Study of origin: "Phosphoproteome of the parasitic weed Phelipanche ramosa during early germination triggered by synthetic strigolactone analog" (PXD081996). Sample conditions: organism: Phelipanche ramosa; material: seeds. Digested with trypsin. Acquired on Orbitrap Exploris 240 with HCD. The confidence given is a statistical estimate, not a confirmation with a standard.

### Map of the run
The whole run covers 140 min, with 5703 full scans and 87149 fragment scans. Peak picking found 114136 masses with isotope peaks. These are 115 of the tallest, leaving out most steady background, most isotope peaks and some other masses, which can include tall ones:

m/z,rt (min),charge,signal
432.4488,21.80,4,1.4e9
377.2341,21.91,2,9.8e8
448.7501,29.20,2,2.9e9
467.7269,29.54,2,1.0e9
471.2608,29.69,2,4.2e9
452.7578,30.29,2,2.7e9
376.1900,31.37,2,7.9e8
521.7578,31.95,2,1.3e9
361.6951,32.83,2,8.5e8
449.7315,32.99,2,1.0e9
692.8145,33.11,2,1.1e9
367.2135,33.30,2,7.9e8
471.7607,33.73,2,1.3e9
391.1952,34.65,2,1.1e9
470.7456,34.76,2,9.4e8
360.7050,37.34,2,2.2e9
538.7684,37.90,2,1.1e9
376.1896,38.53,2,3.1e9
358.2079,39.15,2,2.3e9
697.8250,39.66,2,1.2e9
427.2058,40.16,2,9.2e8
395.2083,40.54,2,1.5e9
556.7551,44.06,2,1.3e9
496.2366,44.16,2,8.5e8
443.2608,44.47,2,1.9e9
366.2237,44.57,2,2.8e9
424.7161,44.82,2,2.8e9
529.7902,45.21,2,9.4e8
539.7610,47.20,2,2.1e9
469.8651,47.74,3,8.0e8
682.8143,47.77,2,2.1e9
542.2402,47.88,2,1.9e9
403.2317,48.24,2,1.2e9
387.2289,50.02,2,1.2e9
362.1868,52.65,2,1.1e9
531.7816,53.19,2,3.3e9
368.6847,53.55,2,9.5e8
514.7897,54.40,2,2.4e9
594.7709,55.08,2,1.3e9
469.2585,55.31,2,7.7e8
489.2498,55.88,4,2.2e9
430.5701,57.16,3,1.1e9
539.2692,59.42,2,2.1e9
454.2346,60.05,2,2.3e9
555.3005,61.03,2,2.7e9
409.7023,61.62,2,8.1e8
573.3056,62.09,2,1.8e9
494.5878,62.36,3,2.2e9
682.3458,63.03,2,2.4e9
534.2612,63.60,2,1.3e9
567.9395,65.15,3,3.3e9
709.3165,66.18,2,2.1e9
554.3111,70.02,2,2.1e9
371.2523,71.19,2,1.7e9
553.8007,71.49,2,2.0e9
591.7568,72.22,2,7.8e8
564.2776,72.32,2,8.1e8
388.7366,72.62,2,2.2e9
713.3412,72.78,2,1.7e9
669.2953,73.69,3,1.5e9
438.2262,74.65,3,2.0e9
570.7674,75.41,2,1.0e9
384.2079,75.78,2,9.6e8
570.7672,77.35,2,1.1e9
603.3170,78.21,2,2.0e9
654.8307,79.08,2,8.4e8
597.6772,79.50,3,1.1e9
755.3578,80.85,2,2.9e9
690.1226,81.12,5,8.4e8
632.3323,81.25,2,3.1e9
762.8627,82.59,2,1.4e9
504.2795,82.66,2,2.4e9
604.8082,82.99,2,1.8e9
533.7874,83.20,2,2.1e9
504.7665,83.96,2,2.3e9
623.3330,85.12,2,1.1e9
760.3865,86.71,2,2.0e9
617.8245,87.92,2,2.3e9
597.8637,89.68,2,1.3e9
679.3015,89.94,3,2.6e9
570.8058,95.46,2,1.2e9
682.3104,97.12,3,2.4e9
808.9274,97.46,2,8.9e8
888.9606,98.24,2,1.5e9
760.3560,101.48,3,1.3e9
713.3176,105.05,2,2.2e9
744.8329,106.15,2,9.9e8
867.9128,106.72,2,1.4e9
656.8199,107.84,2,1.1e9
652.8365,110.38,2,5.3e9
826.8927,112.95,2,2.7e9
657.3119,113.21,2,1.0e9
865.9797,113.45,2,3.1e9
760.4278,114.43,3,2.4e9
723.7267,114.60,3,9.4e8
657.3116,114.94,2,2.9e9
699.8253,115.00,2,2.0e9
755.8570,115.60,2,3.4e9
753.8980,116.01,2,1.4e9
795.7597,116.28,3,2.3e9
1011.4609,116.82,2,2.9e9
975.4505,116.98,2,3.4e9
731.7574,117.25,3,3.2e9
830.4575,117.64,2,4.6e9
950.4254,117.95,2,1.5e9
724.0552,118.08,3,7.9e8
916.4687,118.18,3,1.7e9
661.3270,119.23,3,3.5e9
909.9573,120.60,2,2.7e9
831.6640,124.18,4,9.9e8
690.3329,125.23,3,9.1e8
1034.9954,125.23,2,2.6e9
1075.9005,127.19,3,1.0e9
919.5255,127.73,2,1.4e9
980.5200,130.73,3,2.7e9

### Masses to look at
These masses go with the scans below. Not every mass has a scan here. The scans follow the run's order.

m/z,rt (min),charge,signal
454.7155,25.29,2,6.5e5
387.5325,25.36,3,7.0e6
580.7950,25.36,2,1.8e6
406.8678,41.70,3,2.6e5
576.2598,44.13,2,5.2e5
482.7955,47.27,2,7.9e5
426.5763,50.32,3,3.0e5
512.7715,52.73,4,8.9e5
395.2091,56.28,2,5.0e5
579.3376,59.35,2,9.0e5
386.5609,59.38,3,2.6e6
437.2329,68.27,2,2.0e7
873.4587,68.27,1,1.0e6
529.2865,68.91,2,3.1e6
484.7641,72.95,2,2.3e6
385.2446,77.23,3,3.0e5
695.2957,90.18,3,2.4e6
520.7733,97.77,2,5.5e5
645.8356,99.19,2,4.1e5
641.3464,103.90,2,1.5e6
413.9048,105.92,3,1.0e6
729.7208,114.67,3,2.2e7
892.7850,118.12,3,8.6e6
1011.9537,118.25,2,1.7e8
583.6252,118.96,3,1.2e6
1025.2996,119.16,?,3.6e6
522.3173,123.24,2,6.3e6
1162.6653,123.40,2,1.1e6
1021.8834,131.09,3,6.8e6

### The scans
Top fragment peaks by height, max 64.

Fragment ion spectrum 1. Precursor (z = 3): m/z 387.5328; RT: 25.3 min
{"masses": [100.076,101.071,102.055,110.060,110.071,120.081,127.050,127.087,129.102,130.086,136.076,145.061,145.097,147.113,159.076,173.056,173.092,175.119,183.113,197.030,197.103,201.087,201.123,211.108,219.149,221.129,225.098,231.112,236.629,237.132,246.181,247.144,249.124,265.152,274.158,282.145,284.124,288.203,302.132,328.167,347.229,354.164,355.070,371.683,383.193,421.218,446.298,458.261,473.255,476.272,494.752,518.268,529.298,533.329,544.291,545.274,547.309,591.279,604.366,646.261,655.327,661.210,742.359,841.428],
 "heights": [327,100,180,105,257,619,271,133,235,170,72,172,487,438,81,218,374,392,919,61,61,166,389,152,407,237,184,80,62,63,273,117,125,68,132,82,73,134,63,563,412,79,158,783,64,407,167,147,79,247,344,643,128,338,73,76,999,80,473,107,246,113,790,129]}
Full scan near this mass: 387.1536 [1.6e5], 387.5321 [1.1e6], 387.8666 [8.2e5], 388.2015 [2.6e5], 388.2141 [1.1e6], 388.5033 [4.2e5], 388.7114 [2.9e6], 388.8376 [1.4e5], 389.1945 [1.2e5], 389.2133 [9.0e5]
Top candidate: ATFVSHGNTAR (confidence 0.99)
Peak identities:
y7: 742.36
y7^2: 371.68
y5: 518.27
F immonium: 120.08
y6^2: 328.17
a2: 145.10
y8^2: 421.22
y1: 175.12
b2: 173.09
y9^2: 494.75
H immonium: 110.07
y6: 655.33
y8: 841.43
y10^2: 545.27

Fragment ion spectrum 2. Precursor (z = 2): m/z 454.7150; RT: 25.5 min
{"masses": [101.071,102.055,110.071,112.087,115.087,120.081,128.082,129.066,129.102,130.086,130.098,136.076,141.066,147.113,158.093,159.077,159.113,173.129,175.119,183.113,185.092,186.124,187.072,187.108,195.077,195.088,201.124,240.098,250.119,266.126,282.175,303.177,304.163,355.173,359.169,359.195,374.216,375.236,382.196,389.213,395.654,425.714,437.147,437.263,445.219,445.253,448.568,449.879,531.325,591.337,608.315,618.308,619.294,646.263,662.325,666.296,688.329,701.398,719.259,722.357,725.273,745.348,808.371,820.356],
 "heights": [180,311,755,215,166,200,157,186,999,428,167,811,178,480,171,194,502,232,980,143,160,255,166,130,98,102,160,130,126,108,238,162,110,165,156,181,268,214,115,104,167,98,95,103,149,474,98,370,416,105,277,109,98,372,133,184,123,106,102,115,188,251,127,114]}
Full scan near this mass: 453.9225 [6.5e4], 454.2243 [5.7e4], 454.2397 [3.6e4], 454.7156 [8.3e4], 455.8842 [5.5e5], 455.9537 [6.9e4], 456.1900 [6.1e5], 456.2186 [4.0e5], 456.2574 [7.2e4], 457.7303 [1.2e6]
Top candidate: ADNYAAQR (confidence 0.99)
Peak identities:
y1: 175.12
Y immonium: 136.08
y4: 445.25
y5: 608.32
y3: 374.22
R-17 immonium: 112.09
a2: 159.08
Q immonium: 101.07
y1-17: 158.09
b2: 187.07
y2: 303.18
y6: 722.36
y7-17: 820.36

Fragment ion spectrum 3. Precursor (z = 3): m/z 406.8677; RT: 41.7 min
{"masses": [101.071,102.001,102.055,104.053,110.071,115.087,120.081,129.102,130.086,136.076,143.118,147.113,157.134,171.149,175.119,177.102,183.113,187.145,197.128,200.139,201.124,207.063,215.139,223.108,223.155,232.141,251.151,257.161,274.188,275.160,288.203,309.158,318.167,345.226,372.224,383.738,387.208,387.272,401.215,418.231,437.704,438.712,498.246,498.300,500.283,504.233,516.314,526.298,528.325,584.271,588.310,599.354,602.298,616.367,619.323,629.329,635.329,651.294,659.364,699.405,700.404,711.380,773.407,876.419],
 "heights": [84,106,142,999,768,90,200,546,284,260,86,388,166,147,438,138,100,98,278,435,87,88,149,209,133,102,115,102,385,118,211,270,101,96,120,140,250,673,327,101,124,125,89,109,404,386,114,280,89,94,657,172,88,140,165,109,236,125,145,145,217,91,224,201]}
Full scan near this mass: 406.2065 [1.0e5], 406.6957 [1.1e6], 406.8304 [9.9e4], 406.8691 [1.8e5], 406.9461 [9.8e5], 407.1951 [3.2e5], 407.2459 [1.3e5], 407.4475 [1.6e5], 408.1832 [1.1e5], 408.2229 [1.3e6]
Top candidate: HLAMMPHPER (confidence 0.90)
Peak identities:
M immonium: 104.05
H immonium: 110.07
y1: 175.12
y3: 401.22
y5: 635.33
E immonium: 102.06
a2: 223.16
b2: 251.15
y5^2: 318.17
b5: 584.27

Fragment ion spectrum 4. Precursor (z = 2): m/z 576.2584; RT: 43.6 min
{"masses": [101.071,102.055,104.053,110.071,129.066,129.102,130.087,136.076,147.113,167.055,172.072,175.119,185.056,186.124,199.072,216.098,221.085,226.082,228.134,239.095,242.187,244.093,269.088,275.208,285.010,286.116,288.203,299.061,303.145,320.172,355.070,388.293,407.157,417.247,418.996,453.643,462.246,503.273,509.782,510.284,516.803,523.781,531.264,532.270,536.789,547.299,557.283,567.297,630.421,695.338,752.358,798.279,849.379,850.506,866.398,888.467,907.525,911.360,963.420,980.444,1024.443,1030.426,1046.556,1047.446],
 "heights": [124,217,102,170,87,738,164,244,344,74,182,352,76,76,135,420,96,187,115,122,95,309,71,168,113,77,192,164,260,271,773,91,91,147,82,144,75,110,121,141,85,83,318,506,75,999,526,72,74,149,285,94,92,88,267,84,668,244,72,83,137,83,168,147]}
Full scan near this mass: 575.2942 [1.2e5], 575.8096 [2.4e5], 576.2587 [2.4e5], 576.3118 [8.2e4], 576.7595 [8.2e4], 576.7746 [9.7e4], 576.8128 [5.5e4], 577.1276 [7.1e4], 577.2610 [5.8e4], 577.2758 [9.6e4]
Top candidate: NGNNGYDEIR (confidence 0.99)
Peak identities:
y4: 532.27
y1: 175.12
y6: 752.36
y7: 866.40
Y immonium: 136.08
E immonium: 102.06
y2: 288.20
b2: 172.07
y5: 695.34
y3: 417.25
y7-17: 849.38
y8: 980.44
b3: 286.12
y8-17: 963.42
b3-17: 269.09

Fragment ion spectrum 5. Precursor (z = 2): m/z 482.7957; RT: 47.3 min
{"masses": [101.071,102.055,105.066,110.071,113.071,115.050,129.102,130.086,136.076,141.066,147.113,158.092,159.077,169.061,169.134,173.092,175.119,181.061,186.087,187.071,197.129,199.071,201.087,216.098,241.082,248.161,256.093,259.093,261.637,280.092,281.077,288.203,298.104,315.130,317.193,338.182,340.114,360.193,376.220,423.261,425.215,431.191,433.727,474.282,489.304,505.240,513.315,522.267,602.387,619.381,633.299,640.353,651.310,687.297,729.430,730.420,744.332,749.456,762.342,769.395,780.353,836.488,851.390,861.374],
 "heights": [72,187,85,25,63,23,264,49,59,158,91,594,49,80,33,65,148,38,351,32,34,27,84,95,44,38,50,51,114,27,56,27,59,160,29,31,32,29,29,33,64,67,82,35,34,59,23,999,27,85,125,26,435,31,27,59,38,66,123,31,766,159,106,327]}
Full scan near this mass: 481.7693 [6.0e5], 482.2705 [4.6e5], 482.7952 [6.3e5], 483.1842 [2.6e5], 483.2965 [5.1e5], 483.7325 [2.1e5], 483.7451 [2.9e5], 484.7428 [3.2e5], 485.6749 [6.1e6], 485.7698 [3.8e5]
Top candidate: KSFILQTK (confidence 0.90)
Peak identities:
y1-18: 129.10
y7: 836.49
y1: 147.11
Q immonium: 101.07
y6: 749.46
y1-17: 130.09
y2: 248.16
precursor-17^2: 474.28
y4: 489.30
y3: 376.22
y5: 602.39

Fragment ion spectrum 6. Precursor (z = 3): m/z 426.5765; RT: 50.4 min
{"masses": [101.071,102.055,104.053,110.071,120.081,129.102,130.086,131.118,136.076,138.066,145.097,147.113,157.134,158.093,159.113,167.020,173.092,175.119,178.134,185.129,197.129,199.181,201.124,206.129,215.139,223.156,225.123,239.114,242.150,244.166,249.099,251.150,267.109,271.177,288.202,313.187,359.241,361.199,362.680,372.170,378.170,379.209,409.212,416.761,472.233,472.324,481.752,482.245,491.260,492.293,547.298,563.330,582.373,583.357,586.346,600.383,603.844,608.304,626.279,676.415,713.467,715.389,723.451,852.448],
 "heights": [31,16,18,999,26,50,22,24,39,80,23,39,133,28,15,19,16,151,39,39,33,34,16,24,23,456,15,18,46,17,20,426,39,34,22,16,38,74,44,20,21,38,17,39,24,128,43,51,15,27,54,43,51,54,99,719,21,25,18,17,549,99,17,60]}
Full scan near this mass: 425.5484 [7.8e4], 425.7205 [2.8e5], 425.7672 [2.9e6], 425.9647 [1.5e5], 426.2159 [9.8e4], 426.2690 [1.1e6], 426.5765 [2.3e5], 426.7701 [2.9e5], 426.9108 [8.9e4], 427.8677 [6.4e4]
Top candidate: ALLQHEWRPK (confidence 0.45); alternatively ALIQHEWRPK (confidence 0.45)
The I/L forms fit the peaks equally well.
Peak identities for the leading candidate:
H immonium: 110.07
a2: 157.13
y4: 586.35
y5: 715.39
y6: 852.45
y8^2: 547.30
y7-17^2: 482.25
y1-18: 129.10
b5: 563.33
y7-18^2: 481.75
y1: 147.11
b2: 185.13
int LQH: 379.21
Q immonium: 101.07
int LLQH: 492.29
int EWR: 472.23
y1-17: 130.09
y9^2: 603.84
y2: 244.17
E immonium: 102.06

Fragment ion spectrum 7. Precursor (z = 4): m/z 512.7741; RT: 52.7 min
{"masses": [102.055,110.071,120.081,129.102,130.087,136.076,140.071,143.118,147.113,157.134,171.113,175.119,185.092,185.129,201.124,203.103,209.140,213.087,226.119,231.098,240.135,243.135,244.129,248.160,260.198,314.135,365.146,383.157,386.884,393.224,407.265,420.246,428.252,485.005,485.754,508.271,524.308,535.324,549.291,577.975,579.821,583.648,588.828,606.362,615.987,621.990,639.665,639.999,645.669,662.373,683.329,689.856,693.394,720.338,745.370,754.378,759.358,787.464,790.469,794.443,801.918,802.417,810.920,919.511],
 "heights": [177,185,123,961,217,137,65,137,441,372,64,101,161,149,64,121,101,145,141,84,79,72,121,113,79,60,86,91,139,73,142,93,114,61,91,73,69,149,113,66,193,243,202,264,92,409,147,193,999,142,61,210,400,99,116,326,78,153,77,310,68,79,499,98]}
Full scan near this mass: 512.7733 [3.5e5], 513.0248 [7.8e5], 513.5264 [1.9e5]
Top candidate: LADKLESDEKEKIETATK (confidence 0.99)
Peak identities:
y17^3: 645.67
y1-18: 129.10
y14^2: 810.92
y1: 147.11
y16^3: 621.99
a2: 157.13
y13^2: 754.38
y15^3: 583.65
y1-17: 130.09
y12^2: 689.86
y10^2: 588.83
y10-18^2: 579.82
E immonium: 102.06
b2: 185.13
int ET-18: 213.09
y6: 662.37
int ET-28: 203.10
int DK: 244.13
y13-18^2: 745.37
b4: 428.25
y2: 248.16
y5: 549.29
y8: 919.51
y4: 420.25
int ET: 231.10
y14-18^2 M+1: 802.42
y7: 790.47
precursor-18^4: 508.27
int LE: 243.14
y9^2: 524.31
y14-18^2: 801.92

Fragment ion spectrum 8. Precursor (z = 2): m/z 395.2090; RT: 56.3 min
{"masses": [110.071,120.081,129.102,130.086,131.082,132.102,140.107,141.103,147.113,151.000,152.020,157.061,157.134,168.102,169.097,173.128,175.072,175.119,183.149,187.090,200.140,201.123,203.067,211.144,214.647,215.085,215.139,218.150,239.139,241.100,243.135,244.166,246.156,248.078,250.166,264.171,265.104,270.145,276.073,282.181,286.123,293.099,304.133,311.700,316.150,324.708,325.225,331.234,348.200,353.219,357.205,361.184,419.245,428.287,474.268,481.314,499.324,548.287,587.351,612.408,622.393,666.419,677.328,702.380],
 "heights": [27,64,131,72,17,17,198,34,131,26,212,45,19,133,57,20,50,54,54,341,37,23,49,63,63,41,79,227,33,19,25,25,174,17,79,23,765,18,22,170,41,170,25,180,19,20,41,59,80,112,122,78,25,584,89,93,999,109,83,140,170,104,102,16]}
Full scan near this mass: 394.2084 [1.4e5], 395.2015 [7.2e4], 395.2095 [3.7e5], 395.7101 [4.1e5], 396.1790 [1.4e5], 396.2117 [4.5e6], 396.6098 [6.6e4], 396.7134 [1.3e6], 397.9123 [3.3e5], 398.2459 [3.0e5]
Top candidate: SDLLDAR (confidence 0.90)
Peak identities:
y2: 246.16
y4: 474.27
y5: 587.35
y3: 361.18
y1: 175.12
a2: 175.07
b2: 203.07
b3: 316.15
y6: 702.38

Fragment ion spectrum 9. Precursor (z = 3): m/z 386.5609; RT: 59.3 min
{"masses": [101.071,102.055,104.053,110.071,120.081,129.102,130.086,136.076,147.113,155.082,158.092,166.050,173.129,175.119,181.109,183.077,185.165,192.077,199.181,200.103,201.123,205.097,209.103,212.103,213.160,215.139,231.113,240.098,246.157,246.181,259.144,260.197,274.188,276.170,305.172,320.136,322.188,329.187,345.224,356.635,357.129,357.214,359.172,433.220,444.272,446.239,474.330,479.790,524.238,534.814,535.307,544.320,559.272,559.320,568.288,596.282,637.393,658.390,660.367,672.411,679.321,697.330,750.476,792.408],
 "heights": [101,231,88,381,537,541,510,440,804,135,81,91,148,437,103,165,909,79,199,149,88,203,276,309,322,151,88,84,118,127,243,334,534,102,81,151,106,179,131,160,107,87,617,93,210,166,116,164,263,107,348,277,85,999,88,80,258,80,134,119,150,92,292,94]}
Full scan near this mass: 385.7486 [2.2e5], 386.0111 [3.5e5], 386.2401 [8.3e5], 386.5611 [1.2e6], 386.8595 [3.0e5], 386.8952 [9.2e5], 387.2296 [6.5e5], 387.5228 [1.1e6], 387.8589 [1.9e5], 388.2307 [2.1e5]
Top candidate: AQAHLYTIIK (confidence 0.99)
Peak identities:
y1: 147.11
y1-18: 129.10
y1-17: 130.09
Y immonium: 136.08
H immonium: 110.07
y9-17^2: 535.31
y2: 260.20
y6: 750.48
y5: 637.39
y7^2: 444.27
b2-17: 183.08
y8^2: 479.79
b2: 200.10
y4: 474.33
y9-18^2: 534.81
int AHL: 322.19
Q immonium: 101.07

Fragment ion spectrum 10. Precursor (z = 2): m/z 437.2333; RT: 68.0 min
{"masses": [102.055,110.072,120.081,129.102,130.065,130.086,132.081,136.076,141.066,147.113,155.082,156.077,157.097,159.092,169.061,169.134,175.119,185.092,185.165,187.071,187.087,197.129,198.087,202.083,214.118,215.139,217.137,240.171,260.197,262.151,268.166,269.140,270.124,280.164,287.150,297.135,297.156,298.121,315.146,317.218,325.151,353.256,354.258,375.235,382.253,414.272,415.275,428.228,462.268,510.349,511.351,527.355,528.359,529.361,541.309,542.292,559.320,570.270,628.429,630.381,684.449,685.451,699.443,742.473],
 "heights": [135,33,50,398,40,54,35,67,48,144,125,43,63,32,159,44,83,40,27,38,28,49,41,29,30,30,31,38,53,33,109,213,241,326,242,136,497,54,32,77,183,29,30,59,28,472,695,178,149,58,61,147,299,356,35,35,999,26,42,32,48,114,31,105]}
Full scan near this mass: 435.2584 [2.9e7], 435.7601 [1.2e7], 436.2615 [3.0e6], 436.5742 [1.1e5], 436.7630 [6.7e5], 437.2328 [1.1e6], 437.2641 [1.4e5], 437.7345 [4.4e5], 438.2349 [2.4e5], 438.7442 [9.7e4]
Top candidate: QWPSISR (confidence 0.85)
Peak identities:
y5: 559.32
y5^2: 280.16
a2: 287.15
precursor-18^2: 428.23
y4: 462.27
b2-18: 297.14
y1: 175.12
y3: 375.24
b2-17: 298.12
y5-17: 542.29
y5-18: 541.31
y2: 262.15
b2: 315.15
W immonium: 159.09

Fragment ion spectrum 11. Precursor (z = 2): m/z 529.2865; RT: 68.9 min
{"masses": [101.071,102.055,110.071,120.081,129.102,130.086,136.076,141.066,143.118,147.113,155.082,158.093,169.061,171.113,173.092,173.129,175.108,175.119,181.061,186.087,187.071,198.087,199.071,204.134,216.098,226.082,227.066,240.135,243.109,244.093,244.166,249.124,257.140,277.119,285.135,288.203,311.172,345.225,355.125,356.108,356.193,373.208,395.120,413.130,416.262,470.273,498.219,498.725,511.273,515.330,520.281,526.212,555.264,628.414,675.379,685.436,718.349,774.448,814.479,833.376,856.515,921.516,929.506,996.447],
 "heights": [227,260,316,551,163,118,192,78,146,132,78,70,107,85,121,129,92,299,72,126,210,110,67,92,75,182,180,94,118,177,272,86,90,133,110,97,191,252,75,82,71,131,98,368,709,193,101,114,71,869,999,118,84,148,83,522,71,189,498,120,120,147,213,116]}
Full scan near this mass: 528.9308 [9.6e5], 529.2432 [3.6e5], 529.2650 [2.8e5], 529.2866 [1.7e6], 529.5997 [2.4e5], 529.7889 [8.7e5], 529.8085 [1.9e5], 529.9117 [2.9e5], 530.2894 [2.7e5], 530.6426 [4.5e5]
Top candidate: QDEGLVAGIR (confidence 0.99)
Peak identities:
precursor-18^2: 520.28
y5: 515.33
y4: 416.26
y7: 685.44
y8: 814.48
b4-17: 413.13
y1: 175.12
E immonium: 102.06
y3: 345.23
a1: 101.07
y9: 929.51
int EG: 187.07
b2-18: 226.08
b2-17: 227.07
b2: 244.09
y6: 628.41
int GL-28: 143.12
b5-17: 526.21
int EG-18: 169.06
y2: 288.20
int GL: 171.11
b3-17: 356.11
a2: 216.10
b3-18: 355.13
y1-17: 158.09

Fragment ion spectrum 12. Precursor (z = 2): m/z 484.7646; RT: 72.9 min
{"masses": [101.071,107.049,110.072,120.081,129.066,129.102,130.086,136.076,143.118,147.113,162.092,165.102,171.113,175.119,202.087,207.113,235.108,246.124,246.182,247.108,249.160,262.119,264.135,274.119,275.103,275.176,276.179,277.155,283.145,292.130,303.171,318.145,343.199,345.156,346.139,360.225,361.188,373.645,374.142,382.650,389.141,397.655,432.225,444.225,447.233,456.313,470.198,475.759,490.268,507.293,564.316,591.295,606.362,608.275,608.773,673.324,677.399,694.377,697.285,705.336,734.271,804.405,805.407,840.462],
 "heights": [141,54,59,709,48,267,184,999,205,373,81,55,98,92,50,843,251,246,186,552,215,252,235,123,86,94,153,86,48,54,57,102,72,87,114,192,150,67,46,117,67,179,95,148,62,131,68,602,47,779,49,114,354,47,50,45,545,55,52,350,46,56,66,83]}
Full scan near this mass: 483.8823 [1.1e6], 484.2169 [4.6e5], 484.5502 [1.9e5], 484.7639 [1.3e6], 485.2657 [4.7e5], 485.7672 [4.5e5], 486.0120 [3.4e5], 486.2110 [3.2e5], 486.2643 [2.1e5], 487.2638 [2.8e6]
Top candidate: QYAVFNVK (confidence 0.99)
Peak identities:
Y immonium: 136.08
int YA-28: 207.11
y4: 507.29
F immonium: 120.08
precursor-18^2: 475.76
y6: 677.40
y1: 147.11
y5: 606.36
b6-18: 705.34
y1-18: 129.10
int FN: 262.12
int YA: 235.11
a2: 264.14
int AV-28: 143.12
y3: 360.23
y2: 246.18
y1-17: 130.09
int VFN: 361.19
b4-18: 444.23
a1: 101.07
b2-18: 274.12
b3-17: 346.14
b5-18: 591.30
int AV: 171.11
int AVFN: 432.23
b3-18: 345.16
b2-17: 275.10
y7: 840.46
y3-17: 343.20
b7-18: 804.41
b2: 292.13
y4-17: 490.27

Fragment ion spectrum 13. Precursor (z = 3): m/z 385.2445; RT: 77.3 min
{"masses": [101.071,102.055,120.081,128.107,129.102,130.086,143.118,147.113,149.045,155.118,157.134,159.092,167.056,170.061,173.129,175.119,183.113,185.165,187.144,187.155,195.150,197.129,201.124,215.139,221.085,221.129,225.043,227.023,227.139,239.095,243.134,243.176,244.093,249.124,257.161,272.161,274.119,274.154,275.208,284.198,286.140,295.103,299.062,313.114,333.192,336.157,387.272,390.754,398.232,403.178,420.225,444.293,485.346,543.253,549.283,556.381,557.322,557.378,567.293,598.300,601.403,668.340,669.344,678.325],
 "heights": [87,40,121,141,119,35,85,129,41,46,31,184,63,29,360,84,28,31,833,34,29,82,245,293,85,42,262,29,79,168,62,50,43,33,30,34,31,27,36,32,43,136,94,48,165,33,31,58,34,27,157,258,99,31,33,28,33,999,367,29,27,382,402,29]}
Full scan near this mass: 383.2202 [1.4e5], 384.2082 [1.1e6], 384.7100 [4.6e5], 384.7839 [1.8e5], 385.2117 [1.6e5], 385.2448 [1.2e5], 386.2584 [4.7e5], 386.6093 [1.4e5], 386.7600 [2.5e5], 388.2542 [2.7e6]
Top candidate: ELLELAPIKK (confidence 0.50)
Peak identities:
a2: 215.14
y1: 147.11
y1-18: 129.10
y4: 485.35
b2: 243.13
y7-18^2: 390.75
y4^2: 243.18
a1: 102.06
y2: 275.21
y1-17: 130.09
y5: 556.38

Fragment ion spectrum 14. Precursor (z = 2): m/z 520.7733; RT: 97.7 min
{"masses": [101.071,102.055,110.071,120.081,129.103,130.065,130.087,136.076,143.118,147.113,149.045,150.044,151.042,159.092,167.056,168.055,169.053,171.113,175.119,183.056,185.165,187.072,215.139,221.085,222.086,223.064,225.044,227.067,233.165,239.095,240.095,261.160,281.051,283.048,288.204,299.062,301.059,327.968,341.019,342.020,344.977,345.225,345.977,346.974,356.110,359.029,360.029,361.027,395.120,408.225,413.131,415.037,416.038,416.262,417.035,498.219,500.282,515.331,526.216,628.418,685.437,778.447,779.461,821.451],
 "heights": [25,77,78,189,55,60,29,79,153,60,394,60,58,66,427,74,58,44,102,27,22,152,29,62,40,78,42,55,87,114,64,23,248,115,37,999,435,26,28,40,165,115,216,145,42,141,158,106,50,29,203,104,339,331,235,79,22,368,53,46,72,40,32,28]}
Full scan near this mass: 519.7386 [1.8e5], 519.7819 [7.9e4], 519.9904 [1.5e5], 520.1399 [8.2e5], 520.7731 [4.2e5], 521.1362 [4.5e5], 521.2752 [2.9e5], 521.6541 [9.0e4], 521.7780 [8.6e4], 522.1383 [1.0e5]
Relative to scan 11, the neutral mass is about 17.03 Da lighter. The peaks in common include scan 11's y1, y2, y3, y4, y5, y6 and y7. Shifted by that mass: scan 11's b2 to 227.07.
Top candidate: (pyro)-QDEGLVAGIR (confidence 0.99)
Peak identities:
y5: 515.33
y4: 416.26
b4: 413.13
y3: 345.23
y1: 175.12
a5: 498.22
E immonium: 102.06
y7: 685.44
b2: 227.07
b5: 526.22
b4-18: 395.12
y6: 628.42
b3: 356.11
y2: 288.20
Q immonium: 101.07

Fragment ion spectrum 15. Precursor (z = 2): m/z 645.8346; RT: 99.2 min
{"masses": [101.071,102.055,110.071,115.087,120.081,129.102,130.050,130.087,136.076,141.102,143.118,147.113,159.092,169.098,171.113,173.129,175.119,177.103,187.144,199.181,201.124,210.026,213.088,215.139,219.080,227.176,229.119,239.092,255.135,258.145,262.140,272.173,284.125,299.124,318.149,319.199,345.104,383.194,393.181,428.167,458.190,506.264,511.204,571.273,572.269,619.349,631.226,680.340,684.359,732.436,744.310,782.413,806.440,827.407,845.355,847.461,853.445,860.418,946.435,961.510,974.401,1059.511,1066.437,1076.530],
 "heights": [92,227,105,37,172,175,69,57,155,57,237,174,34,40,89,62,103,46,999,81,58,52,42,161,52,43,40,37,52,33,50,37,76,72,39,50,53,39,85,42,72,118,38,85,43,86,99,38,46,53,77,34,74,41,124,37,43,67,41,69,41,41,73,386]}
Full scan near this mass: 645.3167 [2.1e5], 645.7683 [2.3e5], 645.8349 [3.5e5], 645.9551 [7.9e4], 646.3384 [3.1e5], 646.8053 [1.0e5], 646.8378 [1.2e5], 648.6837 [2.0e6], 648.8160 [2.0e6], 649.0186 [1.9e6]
Top candidate: TIDNDILLMDK (confidence 0.99)
Peak identities:
a2: 187.14
y9: 1076.53
y1-18: 129.10
y1: 147.11
b2: 215.14
y4: 506.26
y5: 619.35
y3: 393.18
int IDND: 458.19
y8: 961.51
y1-17: 130.09
y6: 732.44
int DND: 345.10
y2: 262.14
y9-17: 1059.51
y7: 847.46

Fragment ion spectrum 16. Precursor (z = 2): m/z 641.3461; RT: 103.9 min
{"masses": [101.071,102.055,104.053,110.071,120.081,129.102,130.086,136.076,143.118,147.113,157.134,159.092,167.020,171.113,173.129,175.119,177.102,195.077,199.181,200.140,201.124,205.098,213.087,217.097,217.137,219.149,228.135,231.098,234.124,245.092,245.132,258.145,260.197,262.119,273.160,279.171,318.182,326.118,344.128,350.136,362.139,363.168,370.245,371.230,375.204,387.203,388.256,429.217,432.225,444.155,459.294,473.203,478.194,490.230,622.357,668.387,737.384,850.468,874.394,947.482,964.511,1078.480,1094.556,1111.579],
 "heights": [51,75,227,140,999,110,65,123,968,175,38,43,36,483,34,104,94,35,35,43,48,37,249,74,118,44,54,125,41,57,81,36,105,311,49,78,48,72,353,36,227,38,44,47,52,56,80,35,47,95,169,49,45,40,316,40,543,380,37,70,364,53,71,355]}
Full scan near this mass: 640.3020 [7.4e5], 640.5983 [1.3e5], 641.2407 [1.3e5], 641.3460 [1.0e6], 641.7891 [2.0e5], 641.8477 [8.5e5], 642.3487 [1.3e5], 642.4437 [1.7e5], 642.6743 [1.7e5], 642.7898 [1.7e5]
Top candidate: unassigned

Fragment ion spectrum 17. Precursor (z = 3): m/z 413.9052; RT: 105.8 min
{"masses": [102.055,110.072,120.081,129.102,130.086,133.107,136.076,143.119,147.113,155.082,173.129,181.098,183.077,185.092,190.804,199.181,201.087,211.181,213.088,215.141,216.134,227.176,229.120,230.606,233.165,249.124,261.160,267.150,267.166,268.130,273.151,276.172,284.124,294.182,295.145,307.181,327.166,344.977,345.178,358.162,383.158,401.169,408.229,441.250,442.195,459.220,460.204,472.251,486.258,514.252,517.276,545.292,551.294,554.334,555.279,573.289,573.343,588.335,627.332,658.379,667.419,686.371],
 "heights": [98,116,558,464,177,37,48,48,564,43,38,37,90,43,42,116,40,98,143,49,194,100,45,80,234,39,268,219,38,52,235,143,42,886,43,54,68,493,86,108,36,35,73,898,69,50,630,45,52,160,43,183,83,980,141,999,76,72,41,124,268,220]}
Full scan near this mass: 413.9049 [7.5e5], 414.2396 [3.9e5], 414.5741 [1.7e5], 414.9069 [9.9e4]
Top candidate: unknown

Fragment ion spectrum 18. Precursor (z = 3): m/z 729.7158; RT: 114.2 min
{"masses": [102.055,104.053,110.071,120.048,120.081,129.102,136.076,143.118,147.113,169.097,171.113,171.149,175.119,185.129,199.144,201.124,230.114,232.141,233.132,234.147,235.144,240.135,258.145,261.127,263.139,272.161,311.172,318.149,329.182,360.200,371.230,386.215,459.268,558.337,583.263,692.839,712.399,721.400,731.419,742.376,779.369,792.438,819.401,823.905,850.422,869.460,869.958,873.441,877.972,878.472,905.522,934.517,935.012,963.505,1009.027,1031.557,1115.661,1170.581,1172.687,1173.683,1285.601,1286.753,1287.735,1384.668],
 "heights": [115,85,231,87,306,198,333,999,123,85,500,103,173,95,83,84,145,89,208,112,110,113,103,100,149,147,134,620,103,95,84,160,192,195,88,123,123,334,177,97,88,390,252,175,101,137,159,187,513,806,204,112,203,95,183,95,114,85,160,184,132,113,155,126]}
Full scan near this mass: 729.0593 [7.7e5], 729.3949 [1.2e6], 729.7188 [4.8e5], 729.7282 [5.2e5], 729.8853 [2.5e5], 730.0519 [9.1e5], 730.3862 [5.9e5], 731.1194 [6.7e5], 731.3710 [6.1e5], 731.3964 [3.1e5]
Top candidate: AVSAIVYVVDAADHDNLSISK (confidence 0.99)
Peak identities:
a2: 143.12
b2: 171.11
Y immonium: 136.08
H immonium: 110.07
y1-18: 129.10
y16^2: 873.44
y19^2: 1009.03
y15^2: 823.91
int SAI: 272.16
b4-18: 311.17
y12: 1285.60
y13: 1384.67
y1: 147.11
y13^2: 692.84
b3-18: 240.14
y2: 234.15
b4: 329.18
b3: 258.15
y14^2: 742.38
y11: 1170.58
int VSAI: 371.23

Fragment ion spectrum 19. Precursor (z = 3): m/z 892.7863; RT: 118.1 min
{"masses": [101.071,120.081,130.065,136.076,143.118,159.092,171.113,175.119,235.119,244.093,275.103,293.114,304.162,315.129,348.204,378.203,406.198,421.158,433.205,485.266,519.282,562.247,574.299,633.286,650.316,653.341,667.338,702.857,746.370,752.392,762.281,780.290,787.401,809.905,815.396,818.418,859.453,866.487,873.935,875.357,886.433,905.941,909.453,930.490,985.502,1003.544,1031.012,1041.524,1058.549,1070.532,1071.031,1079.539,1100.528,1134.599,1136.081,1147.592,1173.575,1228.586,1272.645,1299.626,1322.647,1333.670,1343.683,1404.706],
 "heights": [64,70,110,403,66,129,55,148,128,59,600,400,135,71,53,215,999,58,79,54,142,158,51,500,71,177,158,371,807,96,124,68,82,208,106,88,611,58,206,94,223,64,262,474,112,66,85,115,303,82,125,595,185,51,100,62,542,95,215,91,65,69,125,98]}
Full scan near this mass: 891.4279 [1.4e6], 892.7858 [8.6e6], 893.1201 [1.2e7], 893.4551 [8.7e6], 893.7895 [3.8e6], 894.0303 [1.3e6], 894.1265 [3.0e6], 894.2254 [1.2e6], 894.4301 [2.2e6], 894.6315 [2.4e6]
Top candidate: (ac)-SYLLPHLHSGWAVDQAILAEEER (confidence 0.99)
Peak identities:
b3: 406.20
y6: 746.37
y7: 859.45
b2-18: 275.10
y19^2: 1079.54
y10: 1173.58
y5: 633.29
y8: 930.49
Y immonium: 136.08
b2: 293.11
b12^2: 702.86
y9: 1058.55
b16^2: 909.45
y11: 1272.65
a3: 378.20
b14^2: 809.91
b15^2: 873.94
y4: 562.25
b11^2: 667.34
y1: 175.12
b4: 519.28
y2: 304.16
W immonium: 159.09
int PH: 235.12
y12: 1343.68
y19-17^2: 1071.03
y9-17: 1041.52
y20^2: 1136.08
b12: 1404.71
b13^2: 752.39
y18^2: 1031.01
y19-18^2: 1070.53
y3: 433.21
int DQA: 315.13
b11: 1333.67
b8: 1003.54
int AV-28: 143.12
y16^2: 905.94
Q immonium: 101.07
b10: 1147.59
int DQ: 244.09
int AV: 171.11
int PHLH: 485.27
int LPH: 348.20
b10^2: 574.30

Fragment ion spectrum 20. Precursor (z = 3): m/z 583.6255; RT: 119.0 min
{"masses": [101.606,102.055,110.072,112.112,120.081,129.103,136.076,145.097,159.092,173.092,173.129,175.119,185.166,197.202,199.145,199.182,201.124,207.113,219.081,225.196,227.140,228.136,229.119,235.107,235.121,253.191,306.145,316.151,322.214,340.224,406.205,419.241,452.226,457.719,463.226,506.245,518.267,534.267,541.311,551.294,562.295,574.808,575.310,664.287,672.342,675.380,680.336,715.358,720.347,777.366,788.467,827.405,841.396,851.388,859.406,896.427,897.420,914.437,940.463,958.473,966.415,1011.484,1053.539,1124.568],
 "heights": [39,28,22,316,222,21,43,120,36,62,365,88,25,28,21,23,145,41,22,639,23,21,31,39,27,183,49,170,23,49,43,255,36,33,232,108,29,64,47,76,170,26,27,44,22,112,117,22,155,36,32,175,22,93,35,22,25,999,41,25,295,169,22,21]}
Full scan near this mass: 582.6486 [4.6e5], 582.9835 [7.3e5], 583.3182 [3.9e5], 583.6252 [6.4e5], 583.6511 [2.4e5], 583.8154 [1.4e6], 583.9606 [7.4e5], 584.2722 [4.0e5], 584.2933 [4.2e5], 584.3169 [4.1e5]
Top candidate: TAFSFALPHIMGWDR (confidence 0.99)
Peak identities:
y7: 914.44
int ALPH: 419.24
F immonium: 120.08
y8: 1011.48
a2: 145.10
y8^2: 506.25
y1: 175.12
b2: 173.09
int AFS: 306.15
y5: 664.29
W immonium: 159.09
y6: 777.37
y7^2: 457.72
y12^2: 715.36
H immonium: 110.07
y7-18: 896.43
y9: 1124.57

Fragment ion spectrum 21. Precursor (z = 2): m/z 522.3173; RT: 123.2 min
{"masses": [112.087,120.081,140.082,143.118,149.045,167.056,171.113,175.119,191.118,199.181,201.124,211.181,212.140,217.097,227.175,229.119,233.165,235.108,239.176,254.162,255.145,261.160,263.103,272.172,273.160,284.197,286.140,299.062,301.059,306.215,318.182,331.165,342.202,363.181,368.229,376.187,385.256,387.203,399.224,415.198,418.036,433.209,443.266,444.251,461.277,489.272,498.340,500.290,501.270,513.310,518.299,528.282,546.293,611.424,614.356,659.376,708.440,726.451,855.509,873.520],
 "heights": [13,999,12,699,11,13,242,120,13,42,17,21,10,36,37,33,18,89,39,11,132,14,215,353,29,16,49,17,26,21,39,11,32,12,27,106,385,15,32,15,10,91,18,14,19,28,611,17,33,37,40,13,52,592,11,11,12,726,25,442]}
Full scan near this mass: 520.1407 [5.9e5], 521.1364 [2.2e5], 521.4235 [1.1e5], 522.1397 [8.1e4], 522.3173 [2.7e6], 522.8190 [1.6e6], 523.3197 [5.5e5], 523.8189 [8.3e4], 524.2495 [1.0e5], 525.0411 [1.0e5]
Top candidate: LGFDILLPR (confidence 0.75)
Peak identities:
F immonium: 120.08
y6: 726.45
a2: 143.12
y4: 498.34
y5: 611.42
y7: 873.52
y3: 385.26
y2: 272.17
b2: 171.11
int FD: 263.10
y2-17: 255.15
y1: 175.12
int FDI: 376.19
b4: 433.21
int FD-28: 235.11
b5: 546.29
int IL-28: 199.18
a5: 518.30
b3: 318.18
int IL: 227.18
precursor-18^2: 513.31
int DI: 229.12
int DIL: 342.20
int FDIL: 489.27
y3-17: 368.23
y7-18: 855.51
y5^2: 306.22
int DI-28: 201.12
b4-18: 415.20
R-17 immonium: 112.09
b5-18: 528.28
y6-18: 708.44
y2-18: 254.16
b6: 659.38

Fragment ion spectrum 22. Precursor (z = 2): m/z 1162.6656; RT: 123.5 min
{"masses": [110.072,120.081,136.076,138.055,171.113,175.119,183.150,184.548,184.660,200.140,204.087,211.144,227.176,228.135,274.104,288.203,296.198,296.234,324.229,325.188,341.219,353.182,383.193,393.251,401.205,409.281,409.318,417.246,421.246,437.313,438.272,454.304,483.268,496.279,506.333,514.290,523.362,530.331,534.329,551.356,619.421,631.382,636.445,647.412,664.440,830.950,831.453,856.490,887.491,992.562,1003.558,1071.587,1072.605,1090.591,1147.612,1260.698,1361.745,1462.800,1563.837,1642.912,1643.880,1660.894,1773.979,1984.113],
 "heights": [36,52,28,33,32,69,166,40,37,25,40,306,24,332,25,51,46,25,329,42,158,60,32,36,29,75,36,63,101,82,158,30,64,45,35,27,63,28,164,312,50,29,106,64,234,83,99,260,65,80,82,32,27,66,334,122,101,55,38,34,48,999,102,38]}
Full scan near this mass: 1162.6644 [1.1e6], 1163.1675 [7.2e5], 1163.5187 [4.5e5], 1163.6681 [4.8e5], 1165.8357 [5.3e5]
Top candidate: LNLPILPTTTIGSFPQTVE(me)LR (confidence 0.50)
Peak identities:
y15: 1660.89
y10: 1147.61
b2: 228.14
int LPI: 324.23
b5: 551.36
int LP: 211.14
y7: 856.49
b6: 664.44
int LP-28: 183.15
b5-17: 534.33
b4: 438.27
b3: 341.22
y11: 1260.70
a6: 636.45
y16: 1773.98
y12: 1361.75
b4-17: 421.25
y15^2 M+1: 831.45
y15^2: 830.95
y8: 1003.56
int LPIL: 437.31
y18^2: 992.56
y1: 175.12
y9: 1090.59
y16^2: 887.49
b6-17: 647.41
a5: 523.36
y13: 1462.80
F immonium: 120.08
y2: 288.20
y15-17: 1643.88
int NLP: 325.19
y14: 1563.84
y18: 1984.11
int IG: 171.11
int PTTT: 401.21
y5: 631.38
y4: 530.33
int PTTTI: 514.29
a2: 200.14
int IL: 227.18

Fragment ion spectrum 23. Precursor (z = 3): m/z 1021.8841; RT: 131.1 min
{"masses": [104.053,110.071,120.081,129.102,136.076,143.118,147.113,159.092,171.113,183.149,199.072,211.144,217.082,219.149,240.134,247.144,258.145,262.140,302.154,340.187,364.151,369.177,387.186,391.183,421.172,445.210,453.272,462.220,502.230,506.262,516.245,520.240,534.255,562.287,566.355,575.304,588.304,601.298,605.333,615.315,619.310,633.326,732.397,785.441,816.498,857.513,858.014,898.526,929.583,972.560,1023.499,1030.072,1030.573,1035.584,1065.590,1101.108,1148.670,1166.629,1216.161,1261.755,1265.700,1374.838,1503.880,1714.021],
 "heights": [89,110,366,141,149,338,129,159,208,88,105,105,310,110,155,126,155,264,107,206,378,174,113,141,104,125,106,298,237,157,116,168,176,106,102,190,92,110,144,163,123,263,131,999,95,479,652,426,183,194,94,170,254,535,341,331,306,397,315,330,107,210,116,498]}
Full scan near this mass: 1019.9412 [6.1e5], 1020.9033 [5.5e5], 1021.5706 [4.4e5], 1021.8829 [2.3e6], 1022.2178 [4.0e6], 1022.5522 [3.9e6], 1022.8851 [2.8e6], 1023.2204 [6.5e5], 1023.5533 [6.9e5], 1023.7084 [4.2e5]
Top candidate: GISEFVVMAADTEPLEILLHLPLLAEDK (confidence 0.99)
Peak identities:
y7: 785.44
y15^2 M+1: 858.01
y9: 1035.58
y15: 1714.02
y15^2: 857.51
y8: 898.53
y21^2: 1166.63
int SEF: 364.15
F immonium: 120.08
y19^2: 1065.59
a2: 143.12
y20^2: 1101.11
y11: 1261.76
y22^2: 1216.16
int SE: 217.08
y10: 1148.67
y4: 462.22
y2: 262.14
b6: 633.33
y18^2 M+1: 1030.57
y12: 1374.84
b2: 171.11
int EPL: 340.19
y17^2: 972.56
y5: 575.30
b5: 534.26
b4-18: 369.18
y18^2: 1030.07
b6-18: 615.32
a5: 506.26
b3-18: 240.13
b3: 258.15
a6: 605.33
y3: 391.18
y1-18: 129.10
b7: 732.40
y1: 147.11
int FV: 247.14
y13: 1503.88
b5-18: 516.25
b4: 387.19
H immonium: 110.07
int FV-28: 219.15
int VMA: 302.15
y23^2: 1265.70
int PLEI: 453.27
int PL: 211.14
int SE-18: 199.07
int PLEIL: 566.36
M immonium: 104.05
int PL-28: 183.15

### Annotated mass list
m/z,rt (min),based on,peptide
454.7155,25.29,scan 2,ADNYAAQR
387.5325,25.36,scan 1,ATFVSHGNTAR
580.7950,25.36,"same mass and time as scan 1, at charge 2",ATFVSHGNTAR
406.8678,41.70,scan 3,HLAMMPHPER
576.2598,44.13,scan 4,NGNNGYDEIR
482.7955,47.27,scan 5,KSFILQTK
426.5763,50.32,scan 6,ALLQHEWRPK (I or L uncertain)
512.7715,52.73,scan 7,LADKLESDEKEKIETATK
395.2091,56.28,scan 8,SDLLDAR
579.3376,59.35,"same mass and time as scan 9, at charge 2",AQAHLYTIIK
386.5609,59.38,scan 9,AQAHLYTIIK
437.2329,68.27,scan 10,QWPSISR
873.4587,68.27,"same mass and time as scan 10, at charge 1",QWPSISR
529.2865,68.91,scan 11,QDEGLVAGIR
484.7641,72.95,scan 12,QYAVFNVK
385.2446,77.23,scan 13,ELLELAPIKK (only a guess)
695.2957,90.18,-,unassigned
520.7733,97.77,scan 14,(pyro)-QDEGLVAGIR
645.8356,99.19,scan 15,TIDNDILLMDK
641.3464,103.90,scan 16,unassigned
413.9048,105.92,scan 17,unassigned
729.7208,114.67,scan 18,AVSAIVYVVDAADHDNLSISK
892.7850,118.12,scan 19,(ac)-SYLLPHLHSGWAVDQAILAEEER
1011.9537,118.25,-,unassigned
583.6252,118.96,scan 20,TAFSFALPHIMGWDR
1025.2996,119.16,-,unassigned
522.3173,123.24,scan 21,LGFDILLPR (uncertain)
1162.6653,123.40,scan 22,LNLPILPTTTIGSFPQTVE(me)LR (uncertain)
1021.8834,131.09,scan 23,GISEFVVMAADTEPLEILLHLPLLAEDK